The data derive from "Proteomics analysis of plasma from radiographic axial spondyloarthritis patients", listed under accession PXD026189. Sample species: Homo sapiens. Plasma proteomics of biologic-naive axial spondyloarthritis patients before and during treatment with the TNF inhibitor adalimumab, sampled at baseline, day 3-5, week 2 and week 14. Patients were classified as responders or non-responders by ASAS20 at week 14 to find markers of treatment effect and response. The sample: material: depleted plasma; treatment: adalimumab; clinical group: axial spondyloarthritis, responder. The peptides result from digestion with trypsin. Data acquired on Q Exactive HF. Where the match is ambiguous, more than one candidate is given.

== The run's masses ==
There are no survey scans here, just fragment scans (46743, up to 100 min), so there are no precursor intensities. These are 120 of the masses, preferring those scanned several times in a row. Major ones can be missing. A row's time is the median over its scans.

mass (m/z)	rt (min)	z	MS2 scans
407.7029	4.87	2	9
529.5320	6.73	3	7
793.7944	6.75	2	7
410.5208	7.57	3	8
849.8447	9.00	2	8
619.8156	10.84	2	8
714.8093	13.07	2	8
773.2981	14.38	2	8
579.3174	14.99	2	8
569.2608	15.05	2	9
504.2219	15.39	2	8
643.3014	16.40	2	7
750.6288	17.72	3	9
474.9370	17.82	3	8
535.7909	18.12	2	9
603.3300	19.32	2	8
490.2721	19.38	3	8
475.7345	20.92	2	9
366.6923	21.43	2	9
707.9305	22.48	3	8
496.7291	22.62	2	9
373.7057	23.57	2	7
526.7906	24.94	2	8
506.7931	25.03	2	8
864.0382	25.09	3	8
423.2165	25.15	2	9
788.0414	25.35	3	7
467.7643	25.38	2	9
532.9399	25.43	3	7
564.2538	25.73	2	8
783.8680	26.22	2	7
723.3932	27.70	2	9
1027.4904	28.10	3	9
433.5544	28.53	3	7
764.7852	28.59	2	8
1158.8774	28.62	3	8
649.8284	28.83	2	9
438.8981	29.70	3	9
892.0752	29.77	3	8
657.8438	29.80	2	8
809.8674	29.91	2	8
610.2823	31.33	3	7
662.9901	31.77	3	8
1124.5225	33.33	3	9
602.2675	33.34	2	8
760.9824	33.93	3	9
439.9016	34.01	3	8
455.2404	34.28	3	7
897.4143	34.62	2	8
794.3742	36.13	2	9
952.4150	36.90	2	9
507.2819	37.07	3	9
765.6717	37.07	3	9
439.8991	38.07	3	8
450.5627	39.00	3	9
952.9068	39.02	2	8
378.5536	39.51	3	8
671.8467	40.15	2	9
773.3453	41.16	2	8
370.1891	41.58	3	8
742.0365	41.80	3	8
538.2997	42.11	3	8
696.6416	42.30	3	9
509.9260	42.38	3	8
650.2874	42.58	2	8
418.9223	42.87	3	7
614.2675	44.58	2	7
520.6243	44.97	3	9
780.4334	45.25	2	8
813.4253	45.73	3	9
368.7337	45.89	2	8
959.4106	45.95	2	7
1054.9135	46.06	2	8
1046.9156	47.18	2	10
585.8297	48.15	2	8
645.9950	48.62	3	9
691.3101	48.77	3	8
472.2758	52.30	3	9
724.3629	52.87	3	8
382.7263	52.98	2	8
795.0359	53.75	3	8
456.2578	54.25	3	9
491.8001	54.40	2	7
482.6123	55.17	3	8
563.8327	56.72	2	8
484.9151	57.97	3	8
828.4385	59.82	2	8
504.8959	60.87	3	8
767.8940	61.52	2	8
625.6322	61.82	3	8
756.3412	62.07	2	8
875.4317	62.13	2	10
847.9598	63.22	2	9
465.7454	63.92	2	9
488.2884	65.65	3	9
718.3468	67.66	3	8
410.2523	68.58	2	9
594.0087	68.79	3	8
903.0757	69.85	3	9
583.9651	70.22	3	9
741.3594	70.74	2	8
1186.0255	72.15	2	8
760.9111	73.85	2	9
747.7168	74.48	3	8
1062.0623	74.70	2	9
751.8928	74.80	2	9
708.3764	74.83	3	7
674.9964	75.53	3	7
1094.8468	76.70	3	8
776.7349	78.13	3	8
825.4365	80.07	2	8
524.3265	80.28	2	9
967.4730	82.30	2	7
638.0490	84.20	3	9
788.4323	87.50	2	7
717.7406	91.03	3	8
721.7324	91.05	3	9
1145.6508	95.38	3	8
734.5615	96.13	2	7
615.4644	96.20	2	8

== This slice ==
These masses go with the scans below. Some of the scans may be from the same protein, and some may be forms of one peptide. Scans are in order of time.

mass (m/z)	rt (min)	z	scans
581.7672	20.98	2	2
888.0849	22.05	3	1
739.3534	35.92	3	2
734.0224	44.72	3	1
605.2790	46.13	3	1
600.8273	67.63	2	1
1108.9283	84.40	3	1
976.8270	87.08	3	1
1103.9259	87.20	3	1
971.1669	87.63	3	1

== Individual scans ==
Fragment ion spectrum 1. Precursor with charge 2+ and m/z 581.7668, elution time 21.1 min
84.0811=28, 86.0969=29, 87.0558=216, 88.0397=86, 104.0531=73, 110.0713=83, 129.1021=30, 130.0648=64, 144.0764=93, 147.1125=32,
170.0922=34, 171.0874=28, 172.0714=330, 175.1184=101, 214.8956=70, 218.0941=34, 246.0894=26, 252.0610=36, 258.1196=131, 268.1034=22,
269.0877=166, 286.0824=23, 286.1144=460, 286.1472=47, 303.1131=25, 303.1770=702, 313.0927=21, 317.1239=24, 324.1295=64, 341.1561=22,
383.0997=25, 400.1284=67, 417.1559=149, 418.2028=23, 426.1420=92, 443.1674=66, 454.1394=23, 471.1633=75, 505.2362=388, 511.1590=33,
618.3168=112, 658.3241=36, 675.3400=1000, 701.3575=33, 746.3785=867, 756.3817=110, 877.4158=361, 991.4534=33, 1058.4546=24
Explained peaks: 175.1184 [y1 +R] | 303.1770 [y2 +Q] | 418.2028 [y3 +D] | 505.2362 [y4 +S] | 618.3168 [y5 +I] | 675.3400 [y6 +G] | 746.3785 [y7 +A] | 877.4158 [y8 +M] | 991.4534 [y9 +N] | 172.0714 [b2 +NG] | 286.1144 [b3 +N] | 417.1559 [b4 +M] | 286.1472 [y2-NH3] | 268.1034 [b3-H2O] | 269.0877 [b3-NH3] | 400.1284 [b4-NH3] | 471.1633 [b5-NH3] | 87.0558 [a1] | 144.0764 [a2] | 258.1196 [a3] | 218.0941 [int(NM-CO)] | 246.0894 [int(NM)] | 303.1131 [int(GNM)] | 86.0969 [Imm-L/I] | 88.0397 [Imm-D] | 104.0531 [Imm-M]
Interpretation: NGNMAGISDQR
ID confidence: 0.99
Runners-up: none found
Source protein: Heparin cofactor 2 (SERPIND1, P05546)

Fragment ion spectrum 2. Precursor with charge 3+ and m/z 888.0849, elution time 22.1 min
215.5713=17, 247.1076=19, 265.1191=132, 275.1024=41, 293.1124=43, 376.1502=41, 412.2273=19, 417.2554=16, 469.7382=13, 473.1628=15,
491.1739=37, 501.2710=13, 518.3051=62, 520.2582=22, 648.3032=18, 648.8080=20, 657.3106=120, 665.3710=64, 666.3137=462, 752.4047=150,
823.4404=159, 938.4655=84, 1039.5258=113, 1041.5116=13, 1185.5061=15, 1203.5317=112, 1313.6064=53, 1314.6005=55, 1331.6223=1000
Explained peaks: none
Interpretation: none found

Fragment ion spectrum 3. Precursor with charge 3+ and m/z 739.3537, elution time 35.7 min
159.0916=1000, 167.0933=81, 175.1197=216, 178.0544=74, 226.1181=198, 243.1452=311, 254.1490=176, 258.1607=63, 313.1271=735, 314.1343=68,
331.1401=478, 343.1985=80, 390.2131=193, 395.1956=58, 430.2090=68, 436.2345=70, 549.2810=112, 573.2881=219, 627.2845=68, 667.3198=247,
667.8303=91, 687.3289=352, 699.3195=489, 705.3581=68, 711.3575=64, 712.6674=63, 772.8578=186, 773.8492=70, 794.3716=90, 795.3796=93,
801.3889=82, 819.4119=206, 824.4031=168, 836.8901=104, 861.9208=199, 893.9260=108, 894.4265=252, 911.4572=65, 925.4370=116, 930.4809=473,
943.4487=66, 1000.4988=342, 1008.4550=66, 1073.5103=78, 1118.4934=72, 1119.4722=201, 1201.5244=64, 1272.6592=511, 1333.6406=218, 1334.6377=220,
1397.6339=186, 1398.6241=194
Explained peaks: 175.1197 [y1 +R] | 436.2345 [y3 +NF] | 573.2881 [y4 +H] | 687.3289 [y5 +N] | 824.4031 [y6 +H] | 925.4370 [y7 +T] | 1201.5244 [y9 +EM[Oxidation]] | 1397.6339 [y11 +PV] | 699.3195 [y11²⁺] | 772.8578 [y12²⁺ +F] | 836.8901 [y13²⁺ +K] | 893.9260 [y14²⁺ +N] | 943.4487 [y15²⁺ +V] | 331.1401 [b3 +GSW] | 430.2090 [b4 +V] | 819.4119 [b7 +NKF] | 1333.6406 [y11-CH4SO] | 667.3198 [y11-CH4SO²⁺] | 861.9208 [y14-CH4SO²⁺] | 911.4572 [y15-CH4SO²⁺] | 313.1271 [b3-H2O] | 801.3889 [b7-H2O] | 243.1452 [int(NK)] | 390.2131 [int(NKF)] | 159.0916 [Imm-W] | 1334.6377 [y11-CH4SO+i]
Interpretation: GSWVNKFPVEM[Oxidation]THNHNFR
ID confidence: 0.99
Runners-up: none found
Source protein: Heparin cofactor 2 (SERPIND1, P05546)

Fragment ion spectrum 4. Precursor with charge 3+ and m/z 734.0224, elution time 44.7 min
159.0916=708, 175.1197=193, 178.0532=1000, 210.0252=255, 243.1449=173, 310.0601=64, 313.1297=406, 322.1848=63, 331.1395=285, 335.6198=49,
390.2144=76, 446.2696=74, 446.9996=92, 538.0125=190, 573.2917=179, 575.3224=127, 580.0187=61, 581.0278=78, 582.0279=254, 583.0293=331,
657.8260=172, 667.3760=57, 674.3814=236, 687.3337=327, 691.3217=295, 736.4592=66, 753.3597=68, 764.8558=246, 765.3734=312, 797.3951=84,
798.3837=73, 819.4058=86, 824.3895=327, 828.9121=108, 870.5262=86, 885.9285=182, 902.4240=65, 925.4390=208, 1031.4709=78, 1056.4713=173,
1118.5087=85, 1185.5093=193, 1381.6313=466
Compared with scan 3, the neutral mass is about 15.99 Da lighter. Shared peaks include scan 3's b3, b7, y1, y4, y5, y6 and y7. Moved by the same mass, divided by the ion's charge: that scan's y9 to 1185.5093, y11 to 1381.6313, y11²⁺ to 691.3217, y12²⁺ to 764.8558, y13²⁺ to 828.9121.
Explained peaks: 175.1197 [y1 +R] | 322.1848 [y2 +F] | 573.2917 [y4 +HN] | 687.3337 [y5 +N] | 824.3895 [y6 +H] | 925.4390 [y7 +T] | 1056.4713 [y8 +M] | 1185.5093 [y9 +E] | 1381.6313 [y11 +PV] | 691.3217 [y11²⁺] | 764.8558 [y12²⁺ +F] | 828.9121 [y13²⁺ +K] | 885.9285 [y14²⁺ +N] | 331.1395 [b3 +GSW] | 819.4058 [b7] | 313.1297 [b3-H2O] | 243.1449 [int(NK)] | 390.2144 [int(NKF)] | 159.0916 [Imm-W]
Interpretation: GSWVNKFPVEMTHNHNFR
ID confidence: 0.99
Runners-up: none found
Source protein: Heparin cofactor 2 (SERPIND1, P05546)

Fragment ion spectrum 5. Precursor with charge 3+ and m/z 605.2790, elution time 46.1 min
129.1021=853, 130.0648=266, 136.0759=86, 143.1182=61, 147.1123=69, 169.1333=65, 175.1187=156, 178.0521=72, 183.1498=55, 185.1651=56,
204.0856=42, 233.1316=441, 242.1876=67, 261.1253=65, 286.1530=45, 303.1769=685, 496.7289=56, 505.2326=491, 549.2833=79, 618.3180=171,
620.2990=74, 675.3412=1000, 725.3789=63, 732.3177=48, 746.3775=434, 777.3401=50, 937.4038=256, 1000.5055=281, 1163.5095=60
Against scan 1, this peptide measures about 651.30 Da heavier. Shared peaks include scan 1's y1, y2, y4, y5, y6 and y7. Shifted by that mass: scan 1's b3 to 937.4038 (b8 here).
Explained peaks: 175.1187 [y1 +R] | 303.1769 [y2 +Q] | 505.2326 [y4 +SD] | 618.3180 [y5 +I] | 675.3412 [y6 +G] | 746.3775 [y7 +A] | 1163.5095 [y11] | 261.1253 [b2 +M[Oxidation]L] | 937.4038 [b8] | 286.1530 [y2-NH3] | 233.1316 [a2]
Interpretation: M[Oxidation]LFDKN[Deamidated]GNMAGISDQR
ID confidence: 0.80
Runners-up: M[Oxidation]LFDKNGN[Deamidated]MAGISDQR [0.20]
The site of the modification is ambiguous.
Source protein: Heparin cofactor 2 (SERPIND1, P05546)

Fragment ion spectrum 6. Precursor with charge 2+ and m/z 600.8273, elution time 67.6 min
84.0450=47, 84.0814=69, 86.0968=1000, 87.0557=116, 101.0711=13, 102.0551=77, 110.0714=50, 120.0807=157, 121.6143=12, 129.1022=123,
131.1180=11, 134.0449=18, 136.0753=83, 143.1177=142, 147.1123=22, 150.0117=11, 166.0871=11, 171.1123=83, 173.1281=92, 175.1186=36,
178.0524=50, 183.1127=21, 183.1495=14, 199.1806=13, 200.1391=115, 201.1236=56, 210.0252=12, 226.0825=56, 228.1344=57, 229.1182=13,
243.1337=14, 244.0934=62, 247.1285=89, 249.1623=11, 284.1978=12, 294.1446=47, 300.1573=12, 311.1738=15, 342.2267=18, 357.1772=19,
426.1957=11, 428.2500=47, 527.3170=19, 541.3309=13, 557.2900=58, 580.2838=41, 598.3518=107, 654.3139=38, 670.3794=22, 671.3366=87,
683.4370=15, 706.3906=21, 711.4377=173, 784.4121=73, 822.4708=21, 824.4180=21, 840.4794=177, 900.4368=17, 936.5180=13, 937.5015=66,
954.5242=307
Explained peaks: 134.0449 [y1 +D] | 247.1285 [y2 +I] | 171.1123 [b2 +GL] | 284.1978 [b3 +I] | 527.3170 [b5 +KD] | 598.3518 [b6 +A] | 711.4377 [b7 +L] | 840.4794 [b8 +E] | 954.5242 [b9 +N] | 229.1182 [y2-H2O] | 900.4368 [y8-NH3] | 822.4708 [b8-H2O] | 936.5180 [b9-H2O] | 937.5015 [b9-NH3] | 143.1177 [a2] | 200.1391 [int(NI-CO)] | 226.0825 [int(EN-H2O)] | 228.1344 [int(NI)] | 243.1337 [int(LE)] | 244.0934 [int(EN)] | 357.1772 [int(LEN)] | 428.2500 [int(IKDA)] | 84.0450 [Imm-E-H2O] | 84.0814 [Imm-K-NH3] | 86.0968 [Imm-L/I] | 87.0557 [Imm-N] | 102.0551 [Imm-E]
Interpretation: GLIKDALENID
ID confidence: 0.99
Runners-up: none found
Source protein: Heparin cofactor 2 (SERPIND1, P05546)

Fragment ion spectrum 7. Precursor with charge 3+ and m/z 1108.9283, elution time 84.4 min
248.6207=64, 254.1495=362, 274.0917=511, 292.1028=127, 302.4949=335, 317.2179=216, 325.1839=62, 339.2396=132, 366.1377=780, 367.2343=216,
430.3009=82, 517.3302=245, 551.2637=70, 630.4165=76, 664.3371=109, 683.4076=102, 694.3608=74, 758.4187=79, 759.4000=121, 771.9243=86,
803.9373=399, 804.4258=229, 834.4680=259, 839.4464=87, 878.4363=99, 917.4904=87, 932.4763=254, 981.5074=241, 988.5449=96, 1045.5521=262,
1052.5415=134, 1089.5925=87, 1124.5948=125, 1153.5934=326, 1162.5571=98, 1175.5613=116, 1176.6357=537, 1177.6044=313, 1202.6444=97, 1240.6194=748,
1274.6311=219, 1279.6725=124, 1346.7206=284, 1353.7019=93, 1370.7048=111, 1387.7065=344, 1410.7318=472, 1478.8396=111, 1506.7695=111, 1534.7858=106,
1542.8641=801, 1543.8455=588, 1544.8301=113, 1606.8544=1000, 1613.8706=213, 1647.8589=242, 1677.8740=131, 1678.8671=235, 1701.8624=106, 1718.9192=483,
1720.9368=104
Explained peaks: 317.2179 [y3 +GLK] | 430.3009 [y4 +L] | 517.3302 [y5 +S] | 630.4165 [y6 +I] | 834.4680 [y8 +GM[Oxidation]] | 981.5074 [y9 +M[Oxidation]] | 1052.5415 [y10 +A] | 1153.5934 [y11 +T] | 1240.6194 [y12 +S] | 1353.7019 [y13 +I] | 1410.7318 [y14 +G] | 1606.8544 [y16 +PV] | 803.9373 [y16²⁺] | 1677.8740 [y17 +A] | 839.4464 [y17²⁺] | 683.4076 [b6] | 1045.5521 [b9 +NTF] | 1274.6311 [b11 +DN] | 1387.7065 [b12 +I] | 694.3608 [b12²⁺] | 1534.7858 [b13 +F] | 1647.8589 [b14 +I] | 1718.9192 [b15 +A] | 988.5449 [y10-CH4SO] | 1089.5925 [y11-CH4SO] | 771.9243 [y16-CH4SO²⁺] | 1370.7048 [b12-NH3] | 1701.8624 [b15-NH3] | 254.1495 [int(PVG)] | 325.1839 [int(APVG)] | 367.2343 [int(PVGI)] | 1678.8671 [y17+i]
Interpretation: VLKDQVNTFDNIFIAPVGISTAM[Oxidation]GM[Oxidation]ISLGLK
ID confidence: 0.99
Runners-up: none found
Source protein: Heparin cofactor 2 (SERPIND1, P05546)

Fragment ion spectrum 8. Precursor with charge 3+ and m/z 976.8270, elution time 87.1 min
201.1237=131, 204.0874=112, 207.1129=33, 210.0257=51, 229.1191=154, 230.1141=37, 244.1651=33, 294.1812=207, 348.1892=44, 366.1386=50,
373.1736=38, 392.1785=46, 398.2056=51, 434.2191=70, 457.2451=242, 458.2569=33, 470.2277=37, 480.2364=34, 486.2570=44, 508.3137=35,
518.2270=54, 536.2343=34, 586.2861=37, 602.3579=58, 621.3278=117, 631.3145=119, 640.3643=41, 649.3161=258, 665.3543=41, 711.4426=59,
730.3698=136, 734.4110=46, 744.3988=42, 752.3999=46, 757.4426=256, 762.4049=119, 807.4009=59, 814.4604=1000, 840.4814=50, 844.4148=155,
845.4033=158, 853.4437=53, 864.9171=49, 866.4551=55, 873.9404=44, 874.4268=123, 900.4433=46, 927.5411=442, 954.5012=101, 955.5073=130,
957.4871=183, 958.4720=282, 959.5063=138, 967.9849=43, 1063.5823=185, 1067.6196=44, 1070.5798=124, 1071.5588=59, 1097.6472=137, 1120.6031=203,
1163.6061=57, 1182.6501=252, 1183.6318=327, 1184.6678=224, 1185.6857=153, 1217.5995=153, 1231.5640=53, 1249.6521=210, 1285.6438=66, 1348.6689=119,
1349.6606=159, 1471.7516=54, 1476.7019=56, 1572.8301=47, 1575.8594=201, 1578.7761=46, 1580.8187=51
Explained peaks: 294.1812 [y2 +FK] | 457.2451 [y3 +Y] | 730.3698 [y5 +C[Carbamidomethyl]I] | 844.4148 [y6 +N] | 957.4871 [y7 +L] | 1070.5798 [y8 +I] | 1217.5995 [y9 +M[Oxidation]] | 1348.6689 [y10 +M] | 1476.7019 [y11 +Q] | 711.4426 [b7] | 840.4814 [b8 +E] | 955.5073 [b9 +N[Deamidated]] | 1183.6318 [b11 +ID] | 1580.8187 [b15] | 864.9171 [y14-NH3²⁺] | 398.2056 [int(PATQ)] | 1349.6606 [y10+i]
Interpretation: GLIKDALEN[Deamidated]IDPATQMM[Oxidation]ILNC[Carbamidomethyl]IYFK
ID confidence: 0.80
Runners-up: GLIKDALENIDPATQMM[Oxidation]ILNC[Carbamidomethyl]IYFK as its M+1 isotope [0.05]
The 1 Da shift has two readings: isotope or deamidation.
Source protein: Heparin cofactor 2 (SERPIND1, P05546)

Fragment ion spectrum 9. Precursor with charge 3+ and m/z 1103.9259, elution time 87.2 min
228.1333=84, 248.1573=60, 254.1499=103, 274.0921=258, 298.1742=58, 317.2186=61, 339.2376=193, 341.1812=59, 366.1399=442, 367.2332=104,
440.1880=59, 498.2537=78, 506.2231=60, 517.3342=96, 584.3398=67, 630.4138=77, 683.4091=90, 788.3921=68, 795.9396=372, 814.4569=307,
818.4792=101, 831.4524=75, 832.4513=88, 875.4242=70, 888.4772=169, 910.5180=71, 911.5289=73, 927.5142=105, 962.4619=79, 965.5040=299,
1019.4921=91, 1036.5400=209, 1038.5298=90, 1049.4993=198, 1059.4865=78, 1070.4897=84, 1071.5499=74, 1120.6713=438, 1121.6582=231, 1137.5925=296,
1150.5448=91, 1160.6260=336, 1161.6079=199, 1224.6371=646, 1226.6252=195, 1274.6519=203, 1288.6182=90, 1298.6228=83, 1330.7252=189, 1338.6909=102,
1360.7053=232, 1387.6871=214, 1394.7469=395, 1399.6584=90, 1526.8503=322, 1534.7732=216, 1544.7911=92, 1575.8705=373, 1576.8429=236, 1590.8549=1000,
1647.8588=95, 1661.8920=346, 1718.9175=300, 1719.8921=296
Explained peaks: 317.2186 [y3 +GLK] | 517.3342 [y5 +SL] | 630.4138 [y6 +I] | 818.4792 [y8 +GM] | 965.5040 [y9 +M[Oxidation]] | 1036.5400 [y10 +A] | 1137.5925 [y11 +T] | 1224.6371 [y12 +S] | 1394.7469 [y14 +GI] | 1590.8549 [y16 +PV] | 795.9396 [y16²⁺] | 1661.8920 [y17 +A] | 831.4524 [y17²⁺] | 584.3398 [b5] | 683.4091 [b6 +V] | 1274.6519 [b11] | 1534.7732 [b13 +IF] | 1647.8588 [b14 +I] | 1718.9175 [b15 +A] | 1160.6260 [y12-CH4SO] | 1526.8503 [y16-CH4SO] | 228.1333 [int(QV)] | 254.1499 [int(PVG)] | 367.2332 [int(PVGI)]
Interpretation: VLKDQVNTFDNIFIAPVGISTAM[Oxidation]GMISLGLK as its M+1 isotope
ID confidence: 0.95
Runners-up: none found
Source protein: Heparin cofactor 2 (SERPIND1, P05546)

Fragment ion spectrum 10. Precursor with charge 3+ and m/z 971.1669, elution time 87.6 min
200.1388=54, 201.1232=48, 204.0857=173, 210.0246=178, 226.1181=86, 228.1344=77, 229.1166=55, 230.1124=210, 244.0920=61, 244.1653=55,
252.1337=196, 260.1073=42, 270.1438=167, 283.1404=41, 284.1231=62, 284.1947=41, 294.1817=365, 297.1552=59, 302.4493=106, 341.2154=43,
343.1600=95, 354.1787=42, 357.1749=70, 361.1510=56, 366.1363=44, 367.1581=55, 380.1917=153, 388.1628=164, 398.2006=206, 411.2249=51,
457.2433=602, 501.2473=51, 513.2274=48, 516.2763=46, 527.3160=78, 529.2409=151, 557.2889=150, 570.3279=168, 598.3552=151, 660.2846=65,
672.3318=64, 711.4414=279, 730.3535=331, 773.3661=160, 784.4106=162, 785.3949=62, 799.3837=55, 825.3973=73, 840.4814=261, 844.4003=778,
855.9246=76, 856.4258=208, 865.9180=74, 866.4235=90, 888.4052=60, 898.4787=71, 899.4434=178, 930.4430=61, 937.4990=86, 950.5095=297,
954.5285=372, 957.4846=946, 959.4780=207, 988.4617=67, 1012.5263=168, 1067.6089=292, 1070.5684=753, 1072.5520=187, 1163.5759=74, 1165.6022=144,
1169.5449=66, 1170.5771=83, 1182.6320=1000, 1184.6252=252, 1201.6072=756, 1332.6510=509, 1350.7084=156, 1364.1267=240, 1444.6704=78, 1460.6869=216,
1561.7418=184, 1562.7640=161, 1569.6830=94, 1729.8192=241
Compared with scan 6, the neutral mass is about 1710.84 Da heavier. The peaks in common include that scan's b3, b5, b6, b7, b8 and b9.
Explained peaks: 294.1817 [y2 +FK] | 457.2433 [y3 +Y] | 570.3279 [y4 +I] | 730.3535 [y5 +C[Carbamidomethyl]] | 844.4003 [y6 +N] | 957.4846 [y7 +L] | 1070.5684 [y8 +I] | 1201.6072 [y9 +M] | 1332.6510 [y10 +M] | 1460.6869 [y11 +Q] | 1561.7418 [y12 +T] | 1729.8192 [y14 +PA] | 284.1947 [b3 +GLI] | 527.3160 [b5 +KD] | 598.3552 [b6 +A] | 711.4414 [b7 +L] | 840.4814 [b8 +E] | 954.5285 [b9 +N] | 1067.6089 [b10 +I] | 1182.6320 [b11 +D] | 1350.7084 [b13 +PA] | 855.9246 [b16²⁺ +TQM] | 357.1749 [y5-NH3²⁺] | 856.4258 [y14-H2O²⁺] | 937.4990 [b9-NH3] | 1165.6022 [b11-NH3] | 200.1388 [int(NI-CO)] | 201.1232 [int(ID-CO)] | 228.1344 [int(NI)] | 229.1166 [int(ID)] | 230.1124 [int(TQ)] | 244.0920 [int(EN)] | 252.1337 [int(PAT-H2O)] | 260.1073 [int(QM)] | 270.1438 [int(PAT)] | 284.1231 [int(DPA)] | 341.2154 [int(ILN)] | 343.1600 [int(NID)] | 361.1510 [int(TQM)] | 388.1628 [int(LNC[Carbamidomethyl])] | 398.2006 [int(PATQ)] | 501.2473 [int(ILNC[Carbamidomethyl])] | 529.2409 [int(PATQM)] | 660.2846 [int(PATQMM)]
Interpretation: GLIKDALENIDPATQMMILNC[Carbamidomethyl]IYFK
ID confidence: 0.99
Runners-up: none found
Source protein: Heparin cofactor 2 (SERPIND1, P05546)

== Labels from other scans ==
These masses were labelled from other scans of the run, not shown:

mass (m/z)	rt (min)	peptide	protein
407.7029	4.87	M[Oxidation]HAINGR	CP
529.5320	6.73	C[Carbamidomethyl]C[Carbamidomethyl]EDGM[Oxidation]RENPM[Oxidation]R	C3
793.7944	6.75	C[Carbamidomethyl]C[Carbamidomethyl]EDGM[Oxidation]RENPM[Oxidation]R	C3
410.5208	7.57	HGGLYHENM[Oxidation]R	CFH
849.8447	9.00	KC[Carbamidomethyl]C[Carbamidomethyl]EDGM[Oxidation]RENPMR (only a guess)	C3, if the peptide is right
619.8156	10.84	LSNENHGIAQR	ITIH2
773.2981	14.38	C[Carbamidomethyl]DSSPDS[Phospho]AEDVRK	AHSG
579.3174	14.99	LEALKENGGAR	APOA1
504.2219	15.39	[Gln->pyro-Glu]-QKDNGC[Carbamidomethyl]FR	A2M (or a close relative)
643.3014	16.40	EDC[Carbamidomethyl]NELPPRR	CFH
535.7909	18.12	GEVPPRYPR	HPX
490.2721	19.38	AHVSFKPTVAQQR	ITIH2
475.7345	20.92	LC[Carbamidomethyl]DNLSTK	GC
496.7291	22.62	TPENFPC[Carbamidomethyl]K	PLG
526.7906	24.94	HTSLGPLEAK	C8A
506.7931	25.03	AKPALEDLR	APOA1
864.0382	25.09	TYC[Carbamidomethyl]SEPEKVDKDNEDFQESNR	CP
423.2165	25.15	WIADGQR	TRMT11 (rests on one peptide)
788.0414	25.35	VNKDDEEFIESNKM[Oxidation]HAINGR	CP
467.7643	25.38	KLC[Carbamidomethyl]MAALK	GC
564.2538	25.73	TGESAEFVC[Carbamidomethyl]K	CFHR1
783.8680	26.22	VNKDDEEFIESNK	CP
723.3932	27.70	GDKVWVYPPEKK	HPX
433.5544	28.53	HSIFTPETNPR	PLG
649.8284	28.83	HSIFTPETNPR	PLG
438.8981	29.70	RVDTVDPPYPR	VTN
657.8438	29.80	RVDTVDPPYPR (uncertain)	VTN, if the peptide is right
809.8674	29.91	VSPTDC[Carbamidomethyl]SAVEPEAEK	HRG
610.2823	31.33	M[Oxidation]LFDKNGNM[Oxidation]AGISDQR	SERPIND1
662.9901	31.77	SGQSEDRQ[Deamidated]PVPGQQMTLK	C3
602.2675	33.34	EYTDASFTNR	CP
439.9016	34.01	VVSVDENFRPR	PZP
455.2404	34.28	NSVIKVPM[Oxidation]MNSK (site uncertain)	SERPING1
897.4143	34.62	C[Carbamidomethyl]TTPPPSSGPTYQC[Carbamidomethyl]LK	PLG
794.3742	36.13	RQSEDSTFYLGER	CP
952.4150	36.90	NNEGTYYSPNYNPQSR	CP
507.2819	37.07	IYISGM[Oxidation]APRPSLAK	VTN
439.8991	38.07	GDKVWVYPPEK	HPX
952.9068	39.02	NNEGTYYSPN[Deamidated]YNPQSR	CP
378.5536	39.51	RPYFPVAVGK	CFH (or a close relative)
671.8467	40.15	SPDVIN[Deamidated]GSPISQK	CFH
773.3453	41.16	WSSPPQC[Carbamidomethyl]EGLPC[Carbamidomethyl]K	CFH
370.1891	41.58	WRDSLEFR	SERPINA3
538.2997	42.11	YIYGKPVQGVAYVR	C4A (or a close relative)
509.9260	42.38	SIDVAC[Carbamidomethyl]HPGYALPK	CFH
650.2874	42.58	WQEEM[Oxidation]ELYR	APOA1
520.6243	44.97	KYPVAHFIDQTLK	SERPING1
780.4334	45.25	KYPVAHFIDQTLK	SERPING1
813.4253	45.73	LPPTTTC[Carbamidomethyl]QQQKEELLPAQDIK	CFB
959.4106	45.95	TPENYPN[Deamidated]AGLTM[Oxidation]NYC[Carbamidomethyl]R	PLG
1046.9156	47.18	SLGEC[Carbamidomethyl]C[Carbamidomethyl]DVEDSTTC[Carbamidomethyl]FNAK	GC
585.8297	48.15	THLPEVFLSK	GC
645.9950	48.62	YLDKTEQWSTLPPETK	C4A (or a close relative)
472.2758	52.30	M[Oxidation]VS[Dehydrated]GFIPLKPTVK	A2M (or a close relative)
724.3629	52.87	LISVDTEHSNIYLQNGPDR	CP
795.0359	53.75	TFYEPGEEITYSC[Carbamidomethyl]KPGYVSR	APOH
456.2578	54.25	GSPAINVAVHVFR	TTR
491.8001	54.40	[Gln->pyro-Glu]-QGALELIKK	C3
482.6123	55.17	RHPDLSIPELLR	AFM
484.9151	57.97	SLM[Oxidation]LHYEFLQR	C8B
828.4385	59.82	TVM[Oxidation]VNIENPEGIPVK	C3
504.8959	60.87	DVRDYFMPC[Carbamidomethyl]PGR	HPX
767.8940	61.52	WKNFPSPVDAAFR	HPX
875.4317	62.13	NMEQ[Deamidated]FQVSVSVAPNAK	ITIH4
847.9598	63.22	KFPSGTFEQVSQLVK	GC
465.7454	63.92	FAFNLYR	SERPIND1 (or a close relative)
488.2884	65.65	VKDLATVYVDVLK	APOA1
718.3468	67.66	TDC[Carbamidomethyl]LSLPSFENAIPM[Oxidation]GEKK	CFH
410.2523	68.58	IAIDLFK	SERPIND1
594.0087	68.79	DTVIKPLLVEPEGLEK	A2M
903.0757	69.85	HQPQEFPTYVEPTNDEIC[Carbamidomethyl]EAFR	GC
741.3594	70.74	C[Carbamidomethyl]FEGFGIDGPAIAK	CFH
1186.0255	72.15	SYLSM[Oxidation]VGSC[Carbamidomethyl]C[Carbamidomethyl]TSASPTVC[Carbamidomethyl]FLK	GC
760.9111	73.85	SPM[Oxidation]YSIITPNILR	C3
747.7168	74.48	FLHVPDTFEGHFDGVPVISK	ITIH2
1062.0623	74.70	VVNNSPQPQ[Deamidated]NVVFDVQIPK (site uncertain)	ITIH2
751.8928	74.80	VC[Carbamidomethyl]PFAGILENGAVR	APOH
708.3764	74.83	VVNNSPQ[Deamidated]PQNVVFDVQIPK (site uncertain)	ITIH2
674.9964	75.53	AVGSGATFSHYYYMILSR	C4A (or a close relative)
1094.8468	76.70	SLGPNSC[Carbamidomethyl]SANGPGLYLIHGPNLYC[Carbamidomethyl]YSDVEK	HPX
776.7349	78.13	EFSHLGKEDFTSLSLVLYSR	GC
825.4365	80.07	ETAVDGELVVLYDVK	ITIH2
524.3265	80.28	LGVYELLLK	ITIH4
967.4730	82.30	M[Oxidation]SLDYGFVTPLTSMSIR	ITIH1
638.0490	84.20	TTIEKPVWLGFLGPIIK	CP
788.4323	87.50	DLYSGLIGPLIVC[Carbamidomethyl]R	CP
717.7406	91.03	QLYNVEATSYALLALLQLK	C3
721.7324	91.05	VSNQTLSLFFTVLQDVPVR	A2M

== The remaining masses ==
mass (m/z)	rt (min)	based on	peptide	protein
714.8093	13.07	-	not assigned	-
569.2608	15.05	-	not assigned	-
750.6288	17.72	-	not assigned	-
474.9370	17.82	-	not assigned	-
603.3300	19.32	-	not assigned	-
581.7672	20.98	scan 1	NGNMAGISDQR	SERPIND1
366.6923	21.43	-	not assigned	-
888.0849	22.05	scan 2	not assigned	-
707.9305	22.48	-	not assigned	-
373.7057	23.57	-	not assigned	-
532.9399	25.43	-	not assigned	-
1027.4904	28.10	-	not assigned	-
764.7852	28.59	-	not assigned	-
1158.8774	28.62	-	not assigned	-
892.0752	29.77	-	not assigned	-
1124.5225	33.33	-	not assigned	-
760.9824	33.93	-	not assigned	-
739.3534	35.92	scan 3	GSWVNKFPVEM[Oxidation]THNHNFR	SERPIND1
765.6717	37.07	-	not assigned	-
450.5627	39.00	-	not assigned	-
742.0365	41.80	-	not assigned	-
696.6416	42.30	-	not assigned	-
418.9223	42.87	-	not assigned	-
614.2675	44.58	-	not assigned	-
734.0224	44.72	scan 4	GSWVNKFPVEMTHNHNFR	SERPIND1
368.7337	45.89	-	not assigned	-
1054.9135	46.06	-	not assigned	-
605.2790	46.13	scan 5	M[Oxidation]LFDKN[Deamidated]GNMAGISDQR (site uncertain)	SERPIND1
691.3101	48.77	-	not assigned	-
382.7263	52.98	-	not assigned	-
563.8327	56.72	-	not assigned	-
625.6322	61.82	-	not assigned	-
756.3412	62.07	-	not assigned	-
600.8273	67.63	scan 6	GLIKDALENID	SERPIND1
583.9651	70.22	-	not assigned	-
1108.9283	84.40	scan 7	VLKDQVNTFDNIFIAPVGISTAM[Oxidation]GM[Oxidation]ISLGLK	SERPIND1
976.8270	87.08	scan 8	GLIKDALEN[Deamidated]IDPATQMM[Oxidation]ILNC[Carbamidomethyl]IYFK (uncertain)	SERPIND1
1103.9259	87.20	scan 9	VLKDQVNTFDNIFIAPVGISTAM[Oxidation]GMISLGLK as its M+1 isotope	SERPIND1
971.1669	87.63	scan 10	GLIKDALENIDPATQMMILNC[Carbamidomethyl]IYFK	SERPIND1
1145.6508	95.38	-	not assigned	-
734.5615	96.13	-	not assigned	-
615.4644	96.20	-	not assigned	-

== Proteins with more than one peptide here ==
- Scans 1, 3, 4, 5, 6, 7, 8, 9 and 10: 6 peptides of Heparin cofactor 2 (SERPIND1, P05546). These scans cover residues 140-170, 272-314 and 416-431 of its 499 residues.